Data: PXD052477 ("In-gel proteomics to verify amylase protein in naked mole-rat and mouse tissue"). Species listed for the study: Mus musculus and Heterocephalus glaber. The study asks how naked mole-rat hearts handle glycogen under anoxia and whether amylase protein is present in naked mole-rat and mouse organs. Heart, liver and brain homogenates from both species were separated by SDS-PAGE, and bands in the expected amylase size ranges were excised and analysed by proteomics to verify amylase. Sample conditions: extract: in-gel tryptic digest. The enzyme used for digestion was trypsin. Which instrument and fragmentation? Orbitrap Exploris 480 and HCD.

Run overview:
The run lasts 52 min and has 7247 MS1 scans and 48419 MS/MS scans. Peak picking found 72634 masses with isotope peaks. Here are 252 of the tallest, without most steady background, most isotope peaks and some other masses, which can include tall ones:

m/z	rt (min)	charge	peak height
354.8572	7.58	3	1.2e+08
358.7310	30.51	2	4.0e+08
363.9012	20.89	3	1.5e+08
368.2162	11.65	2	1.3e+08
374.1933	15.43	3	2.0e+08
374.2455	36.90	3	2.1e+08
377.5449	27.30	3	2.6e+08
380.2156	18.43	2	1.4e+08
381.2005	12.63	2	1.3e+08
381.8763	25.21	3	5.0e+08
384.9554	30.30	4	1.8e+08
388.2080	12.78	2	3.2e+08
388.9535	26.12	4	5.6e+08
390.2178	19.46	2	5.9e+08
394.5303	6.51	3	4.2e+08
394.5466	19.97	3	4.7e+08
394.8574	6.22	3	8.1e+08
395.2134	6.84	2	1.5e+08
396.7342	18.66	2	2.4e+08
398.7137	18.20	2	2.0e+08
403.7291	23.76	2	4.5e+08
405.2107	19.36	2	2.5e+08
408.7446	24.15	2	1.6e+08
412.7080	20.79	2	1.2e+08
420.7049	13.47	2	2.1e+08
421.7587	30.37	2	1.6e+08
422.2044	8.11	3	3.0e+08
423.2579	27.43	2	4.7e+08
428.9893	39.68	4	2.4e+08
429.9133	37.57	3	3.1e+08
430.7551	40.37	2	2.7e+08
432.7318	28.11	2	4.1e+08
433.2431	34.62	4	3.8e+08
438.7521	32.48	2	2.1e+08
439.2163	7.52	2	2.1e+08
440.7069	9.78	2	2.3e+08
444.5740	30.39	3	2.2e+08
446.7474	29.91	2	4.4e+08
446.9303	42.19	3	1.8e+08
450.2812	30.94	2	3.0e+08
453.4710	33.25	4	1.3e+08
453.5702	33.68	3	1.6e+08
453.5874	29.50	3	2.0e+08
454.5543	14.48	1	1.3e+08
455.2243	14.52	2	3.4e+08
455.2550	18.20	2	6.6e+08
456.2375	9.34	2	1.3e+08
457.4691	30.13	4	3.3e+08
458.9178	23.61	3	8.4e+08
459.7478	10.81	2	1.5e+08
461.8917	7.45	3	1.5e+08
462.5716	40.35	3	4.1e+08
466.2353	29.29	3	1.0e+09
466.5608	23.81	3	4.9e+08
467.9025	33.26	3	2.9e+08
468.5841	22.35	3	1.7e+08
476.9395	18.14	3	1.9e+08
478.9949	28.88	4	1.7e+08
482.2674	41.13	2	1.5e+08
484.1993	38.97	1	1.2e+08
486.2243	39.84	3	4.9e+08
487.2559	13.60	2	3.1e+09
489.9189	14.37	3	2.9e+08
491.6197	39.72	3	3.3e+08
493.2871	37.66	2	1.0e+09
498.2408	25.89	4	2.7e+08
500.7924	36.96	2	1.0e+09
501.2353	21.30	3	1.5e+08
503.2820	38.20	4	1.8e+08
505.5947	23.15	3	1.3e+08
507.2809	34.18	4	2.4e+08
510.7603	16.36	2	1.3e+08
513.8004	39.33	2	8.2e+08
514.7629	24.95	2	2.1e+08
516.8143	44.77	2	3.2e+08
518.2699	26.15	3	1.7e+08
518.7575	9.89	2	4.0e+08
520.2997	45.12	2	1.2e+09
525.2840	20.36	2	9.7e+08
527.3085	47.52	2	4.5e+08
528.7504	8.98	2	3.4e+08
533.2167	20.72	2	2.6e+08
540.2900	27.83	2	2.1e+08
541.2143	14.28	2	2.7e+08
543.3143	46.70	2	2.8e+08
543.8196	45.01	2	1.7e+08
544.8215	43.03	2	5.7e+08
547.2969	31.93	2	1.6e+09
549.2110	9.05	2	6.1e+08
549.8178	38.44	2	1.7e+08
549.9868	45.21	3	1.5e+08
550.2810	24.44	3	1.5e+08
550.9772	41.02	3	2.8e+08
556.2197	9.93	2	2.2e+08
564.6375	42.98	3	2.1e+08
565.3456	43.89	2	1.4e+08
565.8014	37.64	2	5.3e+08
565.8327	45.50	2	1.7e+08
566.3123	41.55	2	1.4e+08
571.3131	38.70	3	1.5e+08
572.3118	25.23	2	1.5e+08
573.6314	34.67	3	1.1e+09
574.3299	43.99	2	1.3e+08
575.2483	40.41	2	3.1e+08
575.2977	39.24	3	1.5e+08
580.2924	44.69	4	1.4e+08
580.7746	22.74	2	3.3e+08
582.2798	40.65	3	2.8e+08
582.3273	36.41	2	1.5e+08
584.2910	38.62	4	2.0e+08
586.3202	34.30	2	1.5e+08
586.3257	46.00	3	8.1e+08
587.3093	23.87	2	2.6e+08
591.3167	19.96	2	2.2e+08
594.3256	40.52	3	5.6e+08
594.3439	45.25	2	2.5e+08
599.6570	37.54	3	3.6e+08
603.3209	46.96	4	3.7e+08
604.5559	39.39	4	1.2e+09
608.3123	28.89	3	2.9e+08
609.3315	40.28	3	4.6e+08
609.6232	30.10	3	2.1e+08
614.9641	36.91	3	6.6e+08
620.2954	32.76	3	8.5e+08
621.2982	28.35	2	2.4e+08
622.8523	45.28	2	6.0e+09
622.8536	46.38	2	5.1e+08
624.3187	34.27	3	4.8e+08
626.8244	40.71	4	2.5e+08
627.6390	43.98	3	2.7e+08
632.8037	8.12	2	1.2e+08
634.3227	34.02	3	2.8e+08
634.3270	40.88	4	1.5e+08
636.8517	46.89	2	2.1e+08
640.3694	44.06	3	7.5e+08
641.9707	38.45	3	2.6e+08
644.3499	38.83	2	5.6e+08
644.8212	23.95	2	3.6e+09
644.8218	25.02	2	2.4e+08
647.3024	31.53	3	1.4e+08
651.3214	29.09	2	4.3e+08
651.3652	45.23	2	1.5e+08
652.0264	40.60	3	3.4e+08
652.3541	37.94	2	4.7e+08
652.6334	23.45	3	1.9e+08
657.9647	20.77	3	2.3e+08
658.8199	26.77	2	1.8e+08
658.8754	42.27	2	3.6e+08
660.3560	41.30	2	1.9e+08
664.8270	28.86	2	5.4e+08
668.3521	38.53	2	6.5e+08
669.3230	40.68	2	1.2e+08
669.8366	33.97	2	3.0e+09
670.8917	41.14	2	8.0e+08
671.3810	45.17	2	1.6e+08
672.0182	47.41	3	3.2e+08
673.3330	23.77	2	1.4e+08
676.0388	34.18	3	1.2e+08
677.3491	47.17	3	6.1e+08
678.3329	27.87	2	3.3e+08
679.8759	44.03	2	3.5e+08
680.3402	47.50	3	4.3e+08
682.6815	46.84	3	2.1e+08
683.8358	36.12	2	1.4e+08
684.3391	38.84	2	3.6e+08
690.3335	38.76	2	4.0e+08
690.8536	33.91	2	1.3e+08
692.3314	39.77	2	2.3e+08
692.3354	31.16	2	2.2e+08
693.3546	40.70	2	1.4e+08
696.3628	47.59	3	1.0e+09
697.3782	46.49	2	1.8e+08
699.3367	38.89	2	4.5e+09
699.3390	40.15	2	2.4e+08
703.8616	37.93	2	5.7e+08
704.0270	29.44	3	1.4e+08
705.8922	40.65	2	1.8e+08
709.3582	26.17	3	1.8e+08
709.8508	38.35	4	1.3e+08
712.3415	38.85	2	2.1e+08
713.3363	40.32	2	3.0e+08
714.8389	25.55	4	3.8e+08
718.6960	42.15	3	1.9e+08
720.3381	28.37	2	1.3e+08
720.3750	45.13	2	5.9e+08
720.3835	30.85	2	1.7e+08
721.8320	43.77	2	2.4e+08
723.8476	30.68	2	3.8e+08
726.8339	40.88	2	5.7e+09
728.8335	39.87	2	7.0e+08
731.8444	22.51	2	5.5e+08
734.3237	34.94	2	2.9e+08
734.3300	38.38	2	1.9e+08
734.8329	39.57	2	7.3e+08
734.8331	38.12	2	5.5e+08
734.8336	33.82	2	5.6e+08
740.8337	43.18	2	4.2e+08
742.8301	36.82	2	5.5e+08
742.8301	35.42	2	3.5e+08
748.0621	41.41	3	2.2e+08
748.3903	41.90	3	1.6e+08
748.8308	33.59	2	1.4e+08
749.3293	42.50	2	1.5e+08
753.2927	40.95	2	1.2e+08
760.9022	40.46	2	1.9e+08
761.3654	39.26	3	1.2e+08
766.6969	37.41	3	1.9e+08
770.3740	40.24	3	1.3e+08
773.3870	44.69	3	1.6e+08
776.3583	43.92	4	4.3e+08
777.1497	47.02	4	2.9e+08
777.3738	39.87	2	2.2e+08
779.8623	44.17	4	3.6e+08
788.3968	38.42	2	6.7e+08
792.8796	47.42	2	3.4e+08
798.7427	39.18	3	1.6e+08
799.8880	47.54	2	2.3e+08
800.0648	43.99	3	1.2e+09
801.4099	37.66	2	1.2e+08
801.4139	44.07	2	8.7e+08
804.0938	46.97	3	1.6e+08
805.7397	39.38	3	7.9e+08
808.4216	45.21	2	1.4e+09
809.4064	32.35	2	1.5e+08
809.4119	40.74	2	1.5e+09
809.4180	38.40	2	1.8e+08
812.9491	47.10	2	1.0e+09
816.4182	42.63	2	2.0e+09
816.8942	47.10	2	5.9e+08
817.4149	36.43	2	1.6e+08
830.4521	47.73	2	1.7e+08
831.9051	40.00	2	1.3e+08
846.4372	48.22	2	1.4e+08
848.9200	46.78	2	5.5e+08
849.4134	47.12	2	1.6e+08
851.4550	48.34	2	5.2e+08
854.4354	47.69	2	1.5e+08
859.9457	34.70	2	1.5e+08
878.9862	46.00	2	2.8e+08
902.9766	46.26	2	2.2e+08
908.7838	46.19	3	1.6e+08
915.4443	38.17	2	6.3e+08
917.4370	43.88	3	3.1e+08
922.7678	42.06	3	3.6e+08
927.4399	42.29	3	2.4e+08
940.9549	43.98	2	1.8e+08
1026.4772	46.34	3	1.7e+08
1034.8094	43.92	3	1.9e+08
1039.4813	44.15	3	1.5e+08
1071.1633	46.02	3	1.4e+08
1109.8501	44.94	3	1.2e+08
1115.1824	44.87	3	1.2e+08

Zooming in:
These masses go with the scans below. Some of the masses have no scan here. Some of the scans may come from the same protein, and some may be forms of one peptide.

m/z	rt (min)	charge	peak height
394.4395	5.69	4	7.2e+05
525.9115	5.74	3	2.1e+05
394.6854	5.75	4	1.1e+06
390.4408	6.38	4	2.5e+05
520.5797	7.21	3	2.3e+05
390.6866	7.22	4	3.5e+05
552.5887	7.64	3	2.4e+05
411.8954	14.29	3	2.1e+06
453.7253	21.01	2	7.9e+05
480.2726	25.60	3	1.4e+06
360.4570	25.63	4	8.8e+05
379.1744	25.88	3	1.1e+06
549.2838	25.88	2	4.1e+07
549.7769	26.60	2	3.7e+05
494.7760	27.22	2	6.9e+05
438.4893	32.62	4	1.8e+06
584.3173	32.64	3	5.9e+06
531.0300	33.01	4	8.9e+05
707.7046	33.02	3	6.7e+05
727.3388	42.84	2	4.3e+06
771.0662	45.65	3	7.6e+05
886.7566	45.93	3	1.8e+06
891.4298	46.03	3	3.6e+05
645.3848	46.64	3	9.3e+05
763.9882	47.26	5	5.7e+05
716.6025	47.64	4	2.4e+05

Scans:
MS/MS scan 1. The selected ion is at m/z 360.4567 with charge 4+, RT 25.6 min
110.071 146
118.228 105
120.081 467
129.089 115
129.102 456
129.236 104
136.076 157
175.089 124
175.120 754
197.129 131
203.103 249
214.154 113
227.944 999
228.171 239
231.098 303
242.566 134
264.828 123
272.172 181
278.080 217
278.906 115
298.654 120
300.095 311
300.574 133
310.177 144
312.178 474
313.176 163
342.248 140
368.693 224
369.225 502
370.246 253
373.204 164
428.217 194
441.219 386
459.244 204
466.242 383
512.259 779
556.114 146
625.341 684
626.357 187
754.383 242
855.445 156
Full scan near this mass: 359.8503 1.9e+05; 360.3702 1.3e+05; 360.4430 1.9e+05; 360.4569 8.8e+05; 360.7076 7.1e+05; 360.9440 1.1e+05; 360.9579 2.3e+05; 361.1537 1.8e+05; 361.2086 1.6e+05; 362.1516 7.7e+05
Leading candidate: LKQITTELAEHR [0.99]
Peak assignments: {"y1": 175.120, "y2": 312.178, "y3": 441.219, "y4": 512.259, "y5": 625.341, "y5(2+)": 313.176, "y6": 754.383, "y7": 855.445, "y7(2+)": 428.217, "b3": 370.246, "y6-H2O(2+)": 368.693, "a3": 342.248, "int TT": 203.103, "int TE": 231.098, "imm. H": 110.071}

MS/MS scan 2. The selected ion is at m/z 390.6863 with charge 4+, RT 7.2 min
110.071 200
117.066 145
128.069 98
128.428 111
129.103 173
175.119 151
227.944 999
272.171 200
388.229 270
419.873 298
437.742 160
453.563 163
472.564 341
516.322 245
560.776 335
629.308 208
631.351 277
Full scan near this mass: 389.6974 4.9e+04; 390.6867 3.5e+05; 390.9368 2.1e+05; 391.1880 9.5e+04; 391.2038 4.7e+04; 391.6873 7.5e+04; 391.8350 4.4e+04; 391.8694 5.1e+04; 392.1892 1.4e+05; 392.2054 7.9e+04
Leading candidate: GSGTHMN[Deamidated]DKDKNVR [0.98]
Peak assignments: {"y1": 175.119, "y3": 388.229, "y4": 516.322, "y5": 631.351, "y7(2+)": 437.742, "y9(2+)": 560.776, "y10(2+)": 629.308, "y10(3+)": 419.873, "y11(3+)": 453.563, "y12(3+)": 472.564, "a2": 117.066, "imm. H": 110.071}

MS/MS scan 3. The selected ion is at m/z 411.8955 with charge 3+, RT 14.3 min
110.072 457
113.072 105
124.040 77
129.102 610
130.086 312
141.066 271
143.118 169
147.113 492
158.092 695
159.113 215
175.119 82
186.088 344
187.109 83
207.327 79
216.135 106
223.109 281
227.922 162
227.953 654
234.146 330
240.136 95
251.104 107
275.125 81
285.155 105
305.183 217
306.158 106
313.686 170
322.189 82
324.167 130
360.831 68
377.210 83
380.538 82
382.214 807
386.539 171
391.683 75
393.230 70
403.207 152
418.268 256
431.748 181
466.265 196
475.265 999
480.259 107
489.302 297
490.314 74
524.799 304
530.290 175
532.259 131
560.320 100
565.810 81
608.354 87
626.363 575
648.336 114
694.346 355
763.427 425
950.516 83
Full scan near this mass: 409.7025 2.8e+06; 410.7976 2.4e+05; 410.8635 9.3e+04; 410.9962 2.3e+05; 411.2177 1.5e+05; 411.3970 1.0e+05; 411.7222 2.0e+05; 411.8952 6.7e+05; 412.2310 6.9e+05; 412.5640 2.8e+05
Leading candidate: NAVSVHHALASK [0.99]
Peak assignments: {"y1": 147.113, "y2": 234.146, "y3": 305.183, "y4": 418.268, "y5": 489.302, "y6": 626.363, "y6(2+)": 313.686, "y7": 763.427, "y7(2+)": 382.214, "y8(2+)": 431.748, "y9(2+)": 475.265, "y10(2+)": 524.799, "y11(2+)": 560.320, "b2": 186.088, "b3": 285.155, "y1-H2O": 129.102, "y1-NH3": 130.086, "y2-H2O": 216.135, "y6-H2O": 608.354, "y9-H2O(2+)": 466.265, "a2": 158.092, "int VS-CO": 159.113, "int VS": 187.109, "int HH": 275.125, "int SVH-H2O": 306.158, "int HAL": 322.189, "int SVH": 324.167, "imm. H": 110.072}

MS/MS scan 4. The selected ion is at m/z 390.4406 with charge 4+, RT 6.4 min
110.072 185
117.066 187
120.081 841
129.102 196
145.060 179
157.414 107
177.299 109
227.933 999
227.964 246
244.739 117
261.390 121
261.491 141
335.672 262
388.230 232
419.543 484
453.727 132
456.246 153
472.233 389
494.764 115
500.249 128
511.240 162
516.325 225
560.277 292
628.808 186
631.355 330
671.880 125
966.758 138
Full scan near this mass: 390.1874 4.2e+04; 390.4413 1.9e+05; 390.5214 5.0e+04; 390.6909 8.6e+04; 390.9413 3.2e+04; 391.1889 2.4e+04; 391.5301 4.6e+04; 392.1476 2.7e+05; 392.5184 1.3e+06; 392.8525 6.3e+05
Relative to scan 2, this peptide measures about 0.98 Da lighter. Recurring here: that scan's y3, y4 and y5. Shifted by that mass, divided by the ion's charge: scan 2's y9(2+) to 560.277, y10(2+) to 628.808, y10(3+) to 419.543, y12(3+) to 472.233.
Leading candidate: GSGTHMNDKDKNVR [0.99]
Peak assignments: {"y3": 388.230, "y4": 516.325, "y5": 631.355, "y8(2+)": 494.764, "y9(2+)": 560.277, "y10(2+)": 628.808, "y10(3+)": 419.543, "y12(3+)": 472.233, "b2": 145.060, "a2": 117.066, "imm. H": 110.072}

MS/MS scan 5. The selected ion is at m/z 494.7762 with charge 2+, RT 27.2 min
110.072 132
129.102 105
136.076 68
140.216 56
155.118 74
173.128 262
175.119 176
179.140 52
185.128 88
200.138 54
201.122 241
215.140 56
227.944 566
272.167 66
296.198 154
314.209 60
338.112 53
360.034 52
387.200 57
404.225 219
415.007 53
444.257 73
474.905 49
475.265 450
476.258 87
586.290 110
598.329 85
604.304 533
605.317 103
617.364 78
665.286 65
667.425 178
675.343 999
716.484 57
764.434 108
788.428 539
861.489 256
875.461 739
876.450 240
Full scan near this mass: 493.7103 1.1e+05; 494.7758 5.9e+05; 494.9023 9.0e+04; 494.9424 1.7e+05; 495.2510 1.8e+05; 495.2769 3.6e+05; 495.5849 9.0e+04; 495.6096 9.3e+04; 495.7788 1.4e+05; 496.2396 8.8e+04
Leading candidate: ISLAEAGATR [0.99]
Peak assignments: {"y1": 175.119, "y4": 404.225, "y5": 475.265, "y6": 604.304, "y7": 675.343, "y8": 788.428, "y9": 875.461, "b2": 201.122, "b3": 314.209, "y4-NH3": 387.200, "y6-H2O": 586.290, "b3-H2O": 296.198, "a2": 173.128, "int LA": 185.128}

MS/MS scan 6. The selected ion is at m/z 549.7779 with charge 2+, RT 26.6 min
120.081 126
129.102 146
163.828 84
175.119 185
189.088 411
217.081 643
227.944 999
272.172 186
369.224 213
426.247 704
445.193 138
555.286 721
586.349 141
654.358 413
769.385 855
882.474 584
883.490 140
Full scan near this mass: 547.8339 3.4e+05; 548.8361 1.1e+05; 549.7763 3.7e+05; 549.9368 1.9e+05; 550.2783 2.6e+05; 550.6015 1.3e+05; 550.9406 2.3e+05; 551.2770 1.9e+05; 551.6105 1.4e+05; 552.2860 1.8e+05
Leading candidate: SEIN[Deamidated]VEGPPR [0.99]
Peak assignments: {"y1": 175.119, "y2": 272.172, "y3": 369.224, "y4": 426.247, "y5": 555.286, "y6": 654.358, "y7": 769.385, "y8": 882.474, "b2": 217.081, "b4": 445.193, "a2": 189.088}

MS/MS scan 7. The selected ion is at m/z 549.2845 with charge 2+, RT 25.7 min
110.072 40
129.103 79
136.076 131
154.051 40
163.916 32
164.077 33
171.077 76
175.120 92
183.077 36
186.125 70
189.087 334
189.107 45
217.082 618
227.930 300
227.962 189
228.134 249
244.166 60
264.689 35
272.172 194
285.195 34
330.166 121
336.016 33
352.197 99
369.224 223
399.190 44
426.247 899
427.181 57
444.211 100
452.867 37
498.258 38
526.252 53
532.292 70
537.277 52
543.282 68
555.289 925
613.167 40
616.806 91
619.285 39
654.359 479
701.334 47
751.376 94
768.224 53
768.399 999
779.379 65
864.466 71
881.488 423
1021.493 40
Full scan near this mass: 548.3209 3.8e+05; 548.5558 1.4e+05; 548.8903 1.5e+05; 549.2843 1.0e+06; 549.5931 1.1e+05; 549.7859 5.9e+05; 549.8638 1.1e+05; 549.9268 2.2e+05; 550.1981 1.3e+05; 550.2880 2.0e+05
Against scan 6, the neutral mass is about 0.99 Da lighter. The peaks in common include scan 6's b2, y1, y2, y3, y4, y5 and y6. Moved by the same mass: that scan's b4 to 444.211, y7 to 768.399, y8 to 881.488.
Leading candidate: SEINVEGPPR [0.99]
Peak assignments: {"y1": 175.120, "y2": 272.172, "y3": 369.224, "y4": 426.247, "y5": 555.289, "y6": 654.359, "y7": 768.399, "y8": 881.488, "b2": 217.082, "b3": 330.166, "b4": 444.211, "b5": 543.282, "y3-NH3": 352.197, "y5-H2O": 537.277, "y7-NH3": 751.376, "y8-NH3": 864.466, "b4-NH3": 427.181, "b5-NH3": 526.252, "a2": 189.087, "int IN": 228.134}

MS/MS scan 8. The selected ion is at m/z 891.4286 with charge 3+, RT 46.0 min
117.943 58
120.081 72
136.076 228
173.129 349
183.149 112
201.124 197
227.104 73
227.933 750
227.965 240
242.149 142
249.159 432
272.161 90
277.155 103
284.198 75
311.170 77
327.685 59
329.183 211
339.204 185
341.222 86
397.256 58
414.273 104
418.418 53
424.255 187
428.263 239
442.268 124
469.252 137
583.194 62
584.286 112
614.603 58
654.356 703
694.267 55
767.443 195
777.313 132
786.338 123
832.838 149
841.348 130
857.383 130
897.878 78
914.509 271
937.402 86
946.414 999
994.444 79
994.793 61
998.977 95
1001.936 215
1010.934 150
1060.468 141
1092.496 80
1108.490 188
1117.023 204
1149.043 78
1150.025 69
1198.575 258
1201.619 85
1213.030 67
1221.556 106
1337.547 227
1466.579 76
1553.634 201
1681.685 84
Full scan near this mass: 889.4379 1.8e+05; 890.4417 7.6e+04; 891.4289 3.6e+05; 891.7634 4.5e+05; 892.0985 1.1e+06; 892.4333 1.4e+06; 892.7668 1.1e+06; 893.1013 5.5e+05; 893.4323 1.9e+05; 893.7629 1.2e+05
Leading candidate: YIVDADDRSGEYSC[Propionamide]IFLPEPVGR [0.35] / another sequence or form [0.65]
Peak assignments: {"y4": 428.263, "y6": 654.356, "y6(2+)": 327.685, "y7": 767.443, "y8": 914.509, "y10": 1201.619, "y20(2+)": 1149.043, "y21(2+)": 1198.575, "b2": 277.155, "b10": 1092.496, "b11": 1221.556, "a2": 249.159, "imm. F": 120.081, "imm. Y": 136.076}

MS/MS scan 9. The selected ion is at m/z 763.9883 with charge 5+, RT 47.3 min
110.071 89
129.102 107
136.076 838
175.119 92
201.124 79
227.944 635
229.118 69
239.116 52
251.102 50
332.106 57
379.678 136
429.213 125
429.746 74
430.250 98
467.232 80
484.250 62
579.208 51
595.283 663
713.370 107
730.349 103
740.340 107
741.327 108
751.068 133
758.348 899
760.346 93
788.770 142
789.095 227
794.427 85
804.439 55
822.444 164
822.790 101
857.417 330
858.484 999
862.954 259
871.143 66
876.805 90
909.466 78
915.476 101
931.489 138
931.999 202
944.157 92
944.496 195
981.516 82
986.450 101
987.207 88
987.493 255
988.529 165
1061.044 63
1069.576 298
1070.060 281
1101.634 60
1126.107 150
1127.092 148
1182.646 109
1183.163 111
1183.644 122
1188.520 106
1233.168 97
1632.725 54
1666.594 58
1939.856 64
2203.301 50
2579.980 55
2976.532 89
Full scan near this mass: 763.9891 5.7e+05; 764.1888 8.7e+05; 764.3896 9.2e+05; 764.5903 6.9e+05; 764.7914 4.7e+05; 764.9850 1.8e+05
Leading candidate: HTLDQYVESDYTLLYLHHGLTSENKPSLSWLR [0.99]
Peak assignments: {"y1": 175.119, "y7": 858.484, "y7(2+)": 429.746, "y14(2+)": 794.427, "y15(2+)": 862.954, "y16(2+)": 931.489, "y18(2+)": 1069.576, "y18(3+)": 713.370, "y19(2+)": 1126.107, "y19(3+)": 751.068, "y20(2+)": 1182.646, "y20(3+)": 788.770, "y21(2+)": 1233.168, "y21(3+)": 822.444, "y22(3+)": 876.805, "y24(3+)": 944.157, "b2": 239.116, "b4": 467.232, "b5": 595.283, "b6": 758.348, "b6(2+)": 379.678, "b7": 857.417, "b7(2+)": 429.213, "b8": 986.450, "b10": 1188.520, "y18-NH3(2+)": 1061.044, "b6-H2O": 740.340, "b6-NH3": 741.327, "a6": 730.349, "int SL": 201.124, "int LD": 229.118, "imm. H": 110.071, "imm. Y": 136.076, "y16(2+) isotope": 931.999, "y24(3+) isotope": 944.496}

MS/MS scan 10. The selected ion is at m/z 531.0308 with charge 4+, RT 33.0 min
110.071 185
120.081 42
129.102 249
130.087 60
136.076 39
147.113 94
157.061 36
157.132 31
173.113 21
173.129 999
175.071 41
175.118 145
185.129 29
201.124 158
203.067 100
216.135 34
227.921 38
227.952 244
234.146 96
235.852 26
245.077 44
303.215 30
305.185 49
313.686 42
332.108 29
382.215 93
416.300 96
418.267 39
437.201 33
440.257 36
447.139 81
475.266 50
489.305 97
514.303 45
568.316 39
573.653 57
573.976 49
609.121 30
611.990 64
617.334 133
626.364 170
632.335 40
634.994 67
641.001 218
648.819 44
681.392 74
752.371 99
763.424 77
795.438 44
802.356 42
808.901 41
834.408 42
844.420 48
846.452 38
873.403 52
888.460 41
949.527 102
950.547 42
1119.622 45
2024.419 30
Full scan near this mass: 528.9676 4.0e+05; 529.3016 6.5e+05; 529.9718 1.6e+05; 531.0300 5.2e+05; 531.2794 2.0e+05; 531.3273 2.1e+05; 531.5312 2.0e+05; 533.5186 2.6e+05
Compared with scan 3, this peptide measures about 887.43 Da heavier. Shared peaks include that scan's y3, y4, y5, y6, y6(2+), y7, y7(2+) and y9(2+).
Leading candidate: SLSDEDLKNAVSVHHALASK [0.99]
Peak assignments: {"y1": 147.113, "y2": 234.146, "y3": 305.185, "y4": 418.267, "y5": 489.305, "y6": 626.364, "y6(2+)": 313.686, "y7": 763.424, "y7(2+)": 382.215, "y9": 949.527, "y9(2+)": 475.266, "y11": 1119.622, "y12(2+)": 617.334, "y13(2+)": 681.392, "y15(2+)": 795.438, "y16(3+)": 573.653, "y17(3+)": 611.990, "y18(3+)": 641.001, "b2": 201.124, "y1-H2O": 129.102, "y1-NH3": 130.087, "y2-H2O": 216.135, "a2": 173.129, "int SD-CO": 175.071, "int AL": 185.129, "int SD": 203.067, "int DE": 245.077, "int SDE": 332.108, "int SDED": 447.139, "imm. H": 110.071}

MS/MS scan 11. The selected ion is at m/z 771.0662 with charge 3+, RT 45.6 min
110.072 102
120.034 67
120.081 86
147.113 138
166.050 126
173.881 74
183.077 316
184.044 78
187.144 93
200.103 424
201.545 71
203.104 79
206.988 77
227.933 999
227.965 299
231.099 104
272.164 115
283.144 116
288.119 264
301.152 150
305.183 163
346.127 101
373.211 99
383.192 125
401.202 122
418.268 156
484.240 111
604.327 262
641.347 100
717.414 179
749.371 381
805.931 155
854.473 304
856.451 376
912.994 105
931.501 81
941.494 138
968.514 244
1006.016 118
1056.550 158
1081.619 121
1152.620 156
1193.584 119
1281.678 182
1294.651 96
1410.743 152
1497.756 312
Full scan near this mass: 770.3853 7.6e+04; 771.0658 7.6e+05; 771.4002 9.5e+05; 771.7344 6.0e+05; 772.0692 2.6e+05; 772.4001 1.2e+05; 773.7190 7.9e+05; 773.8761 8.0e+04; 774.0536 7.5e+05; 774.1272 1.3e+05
Leading candidate: AQTEGITISEEALNHLGEIGTK [0.99]
Peak assignments: {"y1": 147.113, "y3": 305.183, "y4": 418.268, "y6": 604.327, "y7": 717.414, "y8": 854.473, "y9": 968.514, "y10": 1081.619, "y11": 1152.620, "y12": 1281.678, "y12(2+)": 641.347, "y13": 1410.743, "y14": 1497.756, "y14(2+)": 749.371, "y15(2+)": 805.931, "y16(2+)": 856.451, "y17(2+)": 912.994, "y18(2+)": 941.494, "y19(2+)": 1006.016, "y20(2+)": 1056.550, "b2": 200.103, "b3": 301.152, "b2-NH3": 183.077, "b3-H2O": 283.144, "int TE-CO": 203.104, "int TE": 231.099, "int GIT": 272.164, "int TEG": 288.119, "int SEE": 346.127, "int TEGI": 401.202, "imm. H": 110.072}

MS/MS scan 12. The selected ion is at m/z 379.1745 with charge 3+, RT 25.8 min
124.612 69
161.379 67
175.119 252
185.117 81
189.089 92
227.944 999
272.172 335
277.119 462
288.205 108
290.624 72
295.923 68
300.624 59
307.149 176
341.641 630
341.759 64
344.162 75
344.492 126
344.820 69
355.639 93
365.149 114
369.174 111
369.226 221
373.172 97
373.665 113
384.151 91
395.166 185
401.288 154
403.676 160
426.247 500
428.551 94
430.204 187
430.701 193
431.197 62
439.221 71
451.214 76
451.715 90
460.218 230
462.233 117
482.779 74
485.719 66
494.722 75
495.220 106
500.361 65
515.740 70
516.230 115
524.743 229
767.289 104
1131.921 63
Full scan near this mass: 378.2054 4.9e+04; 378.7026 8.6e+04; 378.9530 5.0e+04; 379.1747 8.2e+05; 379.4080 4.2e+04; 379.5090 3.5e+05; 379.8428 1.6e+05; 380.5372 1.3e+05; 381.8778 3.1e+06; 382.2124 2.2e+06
Relative to scan 7, this peptide measures about 37.95 Da heavier. Recurring here: scan 7's y1, y2, y3 and y4.
Leading candidate: SEINVEGPPR + a calcium ion in place of two protons (+37.947 Da) (site open) [0.90]
Peak assignments: {"y1": 175.119, "y2": 272.172, "y3": 369.226, "y3(2+)": 185.117, "y4": 426.247, "y7(2+)": 403.676, "y8(2+)": 460.218, "y8(3+)": 307.149, "y9(2+)": 524.743, "b7": 767.289, "y7-NH3(2+)": 395.166, "y8-H2O(2+)": 451.214, "y9-H2O(2+)": 515.740, "y9-NH3(2+)": 516.230, "a2": 189.089, "p-H2O(3+)": 373.172}

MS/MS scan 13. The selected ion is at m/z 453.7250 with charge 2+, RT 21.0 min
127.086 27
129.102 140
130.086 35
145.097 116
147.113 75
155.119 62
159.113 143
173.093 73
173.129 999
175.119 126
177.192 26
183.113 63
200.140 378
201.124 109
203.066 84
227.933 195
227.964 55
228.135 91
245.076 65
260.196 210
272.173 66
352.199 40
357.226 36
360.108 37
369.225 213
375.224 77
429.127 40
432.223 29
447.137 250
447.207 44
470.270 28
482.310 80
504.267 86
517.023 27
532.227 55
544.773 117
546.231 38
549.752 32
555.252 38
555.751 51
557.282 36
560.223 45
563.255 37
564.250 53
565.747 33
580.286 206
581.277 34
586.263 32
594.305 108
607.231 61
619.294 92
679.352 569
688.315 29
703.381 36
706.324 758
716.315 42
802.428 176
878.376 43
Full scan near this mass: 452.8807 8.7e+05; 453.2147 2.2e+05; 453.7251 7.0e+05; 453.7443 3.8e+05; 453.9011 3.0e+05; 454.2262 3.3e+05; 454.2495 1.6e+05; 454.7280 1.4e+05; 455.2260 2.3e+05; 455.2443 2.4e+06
Leading candidate: SLSDEDLK [0.95]
Peak assignments: {"y1": 147.113, "y2": 260.196, "y3": 375.224, "y4": 504.267, "y5": 619.294, "y6": 706.324, "b2": 201.124, "b5": 532.227, "y1-H2O": 129.102, "y1-NH3": 130.086, "y6-H2O": 688.315, "b2-H2O": 183.113, "a2": 173.129, "int SDED": 447.137}

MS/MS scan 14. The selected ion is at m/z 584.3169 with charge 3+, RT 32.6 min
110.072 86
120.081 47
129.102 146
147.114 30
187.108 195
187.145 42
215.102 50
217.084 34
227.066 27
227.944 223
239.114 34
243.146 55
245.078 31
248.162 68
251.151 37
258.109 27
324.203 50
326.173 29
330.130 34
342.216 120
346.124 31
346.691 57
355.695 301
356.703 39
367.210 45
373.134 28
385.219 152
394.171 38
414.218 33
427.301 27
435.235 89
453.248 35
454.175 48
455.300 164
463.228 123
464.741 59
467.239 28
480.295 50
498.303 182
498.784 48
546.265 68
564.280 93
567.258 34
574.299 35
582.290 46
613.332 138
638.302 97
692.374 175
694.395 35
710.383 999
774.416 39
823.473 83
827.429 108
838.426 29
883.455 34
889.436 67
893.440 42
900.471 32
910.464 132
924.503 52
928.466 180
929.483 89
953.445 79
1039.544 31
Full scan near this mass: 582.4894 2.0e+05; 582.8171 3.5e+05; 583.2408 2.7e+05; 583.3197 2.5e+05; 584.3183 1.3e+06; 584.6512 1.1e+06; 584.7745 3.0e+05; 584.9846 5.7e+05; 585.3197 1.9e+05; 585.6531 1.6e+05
Leading candidate: GGKVLQEDTLPDLHTK [0.99]
Peak assignments: {"y1": 147.114, "y2": 248.162, "y3": 385.219, "y4": 498.303, "y5": 613.332, "y6": 710.383, "y6(2+)": 355.695, "y7": 823.473, "y9": 1039.544, "b3": 243.146, "b4": 342.216, "b5": 455.300, "b7(2+)": 356.703, "b8": 827.429, "b8(2+)": 414.218, "b9": 928.466, "b9(2+)": 464.741, "y1-H2O": 129.102, "y3-H2O": 367.210, "y4-H2O": 480.295, "y6-H2O": 692.374, "y6-H2O(2+)": 346.691, "b4-H2O": 324.203, "b7-H2O": 694.395, "b9-H2O": 910.464, "a5": 427.301, "int DT": 217.084, "int ED-H2O": 227.066, "int HT": 239.114, "int ED": 245.078, "int LH": 251.151, "int QE": 258.109, "int LPD": 326.173, "int EDT": 346.124, "int QED": 373.134, "int PDLH": 463.228, "int PDLHT": 564.280, "imm. H": 110.072}

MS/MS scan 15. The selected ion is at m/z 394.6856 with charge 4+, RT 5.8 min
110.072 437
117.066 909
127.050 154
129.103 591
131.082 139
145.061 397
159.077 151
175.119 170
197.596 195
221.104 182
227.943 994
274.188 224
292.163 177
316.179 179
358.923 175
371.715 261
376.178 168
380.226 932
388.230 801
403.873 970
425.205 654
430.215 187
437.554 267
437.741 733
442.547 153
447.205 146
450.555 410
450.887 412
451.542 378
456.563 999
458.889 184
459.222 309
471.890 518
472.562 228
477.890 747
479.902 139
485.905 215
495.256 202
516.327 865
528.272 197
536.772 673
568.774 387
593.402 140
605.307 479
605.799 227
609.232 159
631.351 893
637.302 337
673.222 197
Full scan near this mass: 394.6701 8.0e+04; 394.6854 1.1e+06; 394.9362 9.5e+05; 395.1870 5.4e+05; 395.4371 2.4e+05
Relative to scan 2, the neutral mass is about 16.00 Da heavier. Recurring here: that scan's y1, y3, y4, y5 and y7(2+). Shifted by that mass, divided by the ion's charge: that scan's y9(2+) to 568.774, y10(2+) to 637.302, y10(3+) to 425.205, y11(3+) to 458.889, y12(3+) to 477.890.
Leading candidate: GSGTHM[Oxidation]N[Deamidated]DKDKNVR [0.98]
Peak assignments: {"y1": 175.119, "y2": 274.188, "y3": 388.230, "y4": 516.327, "y5": 631.351, "y5(2+)": 316.179, "y6(2+)": 380.226, "y7(2+)": 437.741, "y7(3+)": 292.163, "y8(2+)": 495.256, "y9(2+)": 568.774, "y10(2+)": 637.302, "y10(3+)": 425.205, "y11(3+)": 458.889, "y12(3+)": 477.890, "b2": 145.061, "y6-NH3(2+)": 371.715, "y9-CH4SO(2+)": 536.772, "y10-CH4SO(2+)": 605.307, "b2-H2O": 127.050, "a2": 117.066, "int GT-CO": 131.082, "int GT": 159.077, "imm. H": 110.072}

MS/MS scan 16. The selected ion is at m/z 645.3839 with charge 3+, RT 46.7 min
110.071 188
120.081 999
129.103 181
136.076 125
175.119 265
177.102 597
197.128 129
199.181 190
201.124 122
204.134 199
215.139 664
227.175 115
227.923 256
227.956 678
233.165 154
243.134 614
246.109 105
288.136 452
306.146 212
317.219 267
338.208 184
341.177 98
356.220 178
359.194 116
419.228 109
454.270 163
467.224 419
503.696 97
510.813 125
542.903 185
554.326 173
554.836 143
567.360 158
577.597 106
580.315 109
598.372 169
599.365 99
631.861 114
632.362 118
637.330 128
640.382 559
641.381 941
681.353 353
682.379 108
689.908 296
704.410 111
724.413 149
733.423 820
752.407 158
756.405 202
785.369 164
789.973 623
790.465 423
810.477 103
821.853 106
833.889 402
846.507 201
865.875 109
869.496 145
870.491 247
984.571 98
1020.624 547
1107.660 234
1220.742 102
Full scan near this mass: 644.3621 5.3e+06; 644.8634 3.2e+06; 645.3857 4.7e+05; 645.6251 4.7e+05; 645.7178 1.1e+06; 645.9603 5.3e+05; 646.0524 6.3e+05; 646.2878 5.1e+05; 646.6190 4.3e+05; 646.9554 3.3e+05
Leading candidate: ELILSGTLSPIKDLHLGK [0.99]
Peak assignments: {"y2": 204.134, "y3": 317.219, "y4": 454.270, "y5": 567.360, "y6": 682.379, "y7": 810.477, "y9": 1020.624, "y9(2+)": 510.813, "y10": 1107.660, "y10(2+)": 554.326, "y11": 1220.742, "y13(2+)": 689.908, "y14(2+)": 733.423, "y15(2+)": 789.973, "y16(2+)": 846.507, "b2": 243.134, "b3": 356.220, "y1-H2O": 129.103, "y14-H2O(2+)": 724.413, "b3-H2O": 338.208, "a2": 215.139, "int SGT": 246.109, "int LSGT": 359.194, "int PIKDLH": 704.410, "imm. H": 110.071}

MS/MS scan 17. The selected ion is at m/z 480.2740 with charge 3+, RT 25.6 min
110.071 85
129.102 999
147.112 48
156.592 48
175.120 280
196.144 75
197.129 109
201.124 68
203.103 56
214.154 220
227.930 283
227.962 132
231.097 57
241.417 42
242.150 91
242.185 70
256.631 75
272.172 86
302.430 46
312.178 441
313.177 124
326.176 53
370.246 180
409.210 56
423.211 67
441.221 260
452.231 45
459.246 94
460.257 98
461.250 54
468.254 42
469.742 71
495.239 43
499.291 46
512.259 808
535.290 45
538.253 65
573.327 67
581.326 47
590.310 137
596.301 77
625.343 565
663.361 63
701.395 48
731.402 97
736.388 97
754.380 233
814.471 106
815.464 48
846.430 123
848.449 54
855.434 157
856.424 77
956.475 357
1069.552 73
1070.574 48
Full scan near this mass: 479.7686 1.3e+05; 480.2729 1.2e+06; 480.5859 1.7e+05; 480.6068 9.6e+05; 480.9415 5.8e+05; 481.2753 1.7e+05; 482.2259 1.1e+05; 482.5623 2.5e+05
The same neutral mass as scan 1, at another charge and at about the same time. The peaks in common include that scan's y1, y2, y3, y4, y5, y5(2+), y6 and y7.
Leading candidate: LKQITTELAEHR [0.99]
Peak assignments: {"y1": 175.120, "y2": 312.178, "y2(2+)": 156.592, "y3": 441.221, "y4": 512.259, "y4(2+)": 256.631, "y5": 625.343, "y5(2+)": 313.177, "y6": 754.380, "y7": 855.434, "y8": 956.475, "y9": 1069.552, "y9(2+)": 535.290, "y11(2+)": 663.361, "b2": 242.185, "b3": 370.246, "b7": 814.471, "y3-H2O": 423.211, "y4-NH3": 495.239, "y6-H2O": 736.388, "y8-H2O(2+)": 469.742, "y10-H2O(2+)": 590.310, "int TT": 203.103, "int QI-CO": 214.154, "int TE": 231.097, "int QI": 242.150, "imm. H": 110.071}

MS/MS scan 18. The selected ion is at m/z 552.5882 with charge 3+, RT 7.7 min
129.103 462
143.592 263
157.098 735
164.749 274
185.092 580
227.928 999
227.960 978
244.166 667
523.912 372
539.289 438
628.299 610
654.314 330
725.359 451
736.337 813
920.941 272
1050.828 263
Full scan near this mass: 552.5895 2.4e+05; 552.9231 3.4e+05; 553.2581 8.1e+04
Leading candidate: SPSEGTDEKAN[Deamidated]GTHPK [0.90]
Peak assignments: {"y2": 244.166, "y5": 539.289, "y6": 654.314, "y7": 725.359, "y12(2+)": 628.299, "y14(2+)": 736.337, "b2": 185.092, "y1-H2O": 129.103, "a2": 157.098}

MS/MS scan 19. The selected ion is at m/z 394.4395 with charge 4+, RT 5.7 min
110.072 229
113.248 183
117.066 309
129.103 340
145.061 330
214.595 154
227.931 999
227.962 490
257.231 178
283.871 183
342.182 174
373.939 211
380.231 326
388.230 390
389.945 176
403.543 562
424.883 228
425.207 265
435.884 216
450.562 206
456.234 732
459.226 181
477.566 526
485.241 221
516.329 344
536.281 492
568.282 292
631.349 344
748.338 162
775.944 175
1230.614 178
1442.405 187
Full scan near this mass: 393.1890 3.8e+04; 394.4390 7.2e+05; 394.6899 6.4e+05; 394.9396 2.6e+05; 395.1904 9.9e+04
Against scan 15, the neutral mass is about 0.98 Da lighter. The peaks in common include that scan's b2, y3, y4, y5 and y6(2+). Moved by the same mass, divided by the ion's charge: that scan's y9(2+) to 568.282, y10(3+) to 424.883, y12(3+) to 477.566.
Leading candidate: GSGTHM[Oxidation]NDKDKNVR [0.99]
Peak assignments: {"y3": 388.230, "y4": 516.329, "y5": 631.349, "y6(2+)": 380.231, "y9(2+)": 568.282, "y10(3+)": 424.883, "y12(3+)": 477.566, "b2": 145.061, "y9-CH4SO(2+)": 536.281, "a2": 117.066, "imm. H": 110.072}

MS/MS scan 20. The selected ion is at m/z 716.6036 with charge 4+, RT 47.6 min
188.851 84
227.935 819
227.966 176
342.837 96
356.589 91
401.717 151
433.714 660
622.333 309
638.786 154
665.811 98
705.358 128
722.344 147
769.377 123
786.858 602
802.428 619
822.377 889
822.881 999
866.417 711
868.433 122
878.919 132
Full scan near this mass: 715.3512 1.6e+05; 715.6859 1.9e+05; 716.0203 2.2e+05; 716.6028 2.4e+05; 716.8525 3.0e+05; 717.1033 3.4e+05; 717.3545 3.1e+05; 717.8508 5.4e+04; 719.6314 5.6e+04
Leading candidate: DQHDTFFLRDPAEALQLPM[Oxidation]GYVQR [0.90]
Peak assignments: {"y5": 622.333, "y7": 866.417, "y7(2+)": 433.714, "b12(2+)": 722.344, "b13(2+)": 786.858, "b14(2+)": 822.377, "b15(2+)": 878.919, "y7-CH4SO": 802.428, "y7-CH4SO(2+)": 401.717, "b14(2+) isotope": 822.881}

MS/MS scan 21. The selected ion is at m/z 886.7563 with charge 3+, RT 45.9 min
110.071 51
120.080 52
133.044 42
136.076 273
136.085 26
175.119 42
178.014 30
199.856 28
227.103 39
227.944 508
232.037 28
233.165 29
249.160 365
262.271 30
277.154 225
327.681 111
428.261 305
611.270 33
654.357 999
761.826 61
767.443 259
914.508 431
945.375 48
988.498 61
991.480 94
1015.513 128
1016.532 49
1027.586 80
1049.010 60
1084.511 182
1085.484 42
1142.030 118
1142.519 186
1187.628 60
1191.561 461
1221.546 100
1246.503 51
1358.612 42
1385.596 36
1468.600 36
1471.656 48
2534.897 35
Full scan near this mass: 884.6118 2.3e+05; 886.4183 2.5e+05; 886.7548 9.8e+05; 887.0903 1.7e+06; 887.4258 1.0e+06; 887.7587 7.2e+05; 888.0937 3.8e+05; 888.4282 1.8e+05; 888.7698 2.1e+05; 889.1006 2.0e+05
Leading candidate: YIVDADDRSGEYSC[Carbamidomethyl]IFLPEPVGR [0.99]
Peak assignments: {"y1": 175.119, "y4": 428.261, "y6": 654.357, "y6(2+)": 327.681, "y7": 767.443, "y8": 914.508, "y9": 1027.586, "y10": 1187.628, "y17(2+)": 991.480, "y19(2+)": 1084.511, "y20(2+)": 1142.030, "y21(2+)": 1191.561, "b2": 277.154, "b11": 1221.546, "b11(2+)": 611.270, "b13": 1471.656, "a2": 249.160, "int PE": 227.103, "imm. F": 120.080, "imm. C(cam)": 133.044, "imm. Y": 136.076}

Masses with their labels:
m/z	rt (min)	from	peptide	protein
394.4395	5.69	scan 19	GSGTHM[Oxidation]NDKDKNVR	Bsg
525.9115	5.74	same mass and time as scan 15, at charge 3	GSGTHM[Oxidation]N[Deamidated]DKDKNVR	Bsg
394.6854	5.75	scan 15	GSGTHM[Oxidation]N[Deamidated]DKDKNVR	Bsg
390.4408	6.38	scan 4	GSGTHMNDKDKNVR	Bsg
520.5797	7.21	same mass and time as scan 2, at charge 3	GSGTHMN[Deamidated]DKDKNVR	Bsg
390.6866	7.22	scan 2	GSGTHMN[Deamidated]DKDKNVR	Bsg
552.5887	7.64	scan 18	SPSEGTDEKAN[Deamidated]GTHPK	Psd3
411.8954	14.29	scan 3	NAVSVHHALASK	Psd3
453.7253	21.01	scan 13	SLSDEDLK	Psd3
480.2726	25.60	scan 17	LKQITTELAEHR	Psd3
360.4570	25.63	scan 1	LKQITTELAEHR	Psd3
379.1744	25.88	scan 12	SEINVEGPPR with a calcium ion in place of two protons (+37.947 Da) (unlocalised)	Bsg
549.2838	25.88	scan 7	SEINVEGPPR	Bsg
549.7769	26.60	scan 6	SEIN[Deamidated]VEGPPR	Bsg
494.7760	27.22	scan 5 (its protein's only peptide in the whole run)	ISLAEAGATR	Crppa (rests on one peptide)
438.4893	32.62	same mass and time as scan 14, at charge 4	GGKVLQEDTLPDLHTK	Bsg
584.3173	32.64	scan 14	GGKVLQEDTLPDLHTK	Bsg
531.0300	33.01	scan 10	SLSDEDLKNAVSVHHALASK	Psd3
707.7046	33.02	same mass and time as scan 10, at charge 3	SLSDEDLKNAVSVHHALASK	Psd3
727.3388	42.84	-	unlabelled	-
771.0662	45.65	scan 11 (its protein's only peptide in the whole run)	AQTEGITISEEALNHLGEIGTK	Ruvbl1 (rests on one peptide)
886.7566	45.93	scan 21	YIVDADDRSGEYSC[Carbamidomethyl]IFLPEPVGR	Bsg
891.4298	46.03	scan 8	YIVDADDRSGEYSC[Propionamide]IFLPEPVGR (only a guess)	Bsg, if the peptide is right
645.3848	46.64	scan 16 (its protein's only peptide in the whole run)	ELILSGTLSPIKDLHLGK	Ptar1 (rests on one peptide)
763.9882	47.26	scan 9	HTLDQYVESDYTLLYLHHGLTSENKPSLSWLR	Rho GTPase-activating protein 1 (G5ATC2)
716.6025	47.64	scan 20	DQHDTFFLRDPAEALQLPM[Oxidation]GYVQR	Farsa

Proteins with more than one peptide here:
- Scans 1, 3, 10, 13, 17 and 18: 5 peptides of PH and SEC7 domain-containing protein 3 (Psd3, Q2PFD7, Mus musculus). These scans cover residues 737-752, 825-844 and 929-940 of its 1037 residues.
- Scans 2, 4, 6, 7, 12, 14, 15, 19 and 21: 4 peptides of Basigin (Bsg, P18572, Mus musculus). These scans cover residues 174-222 and 371-384 of its 389 residues. Scan 8 may belong here too.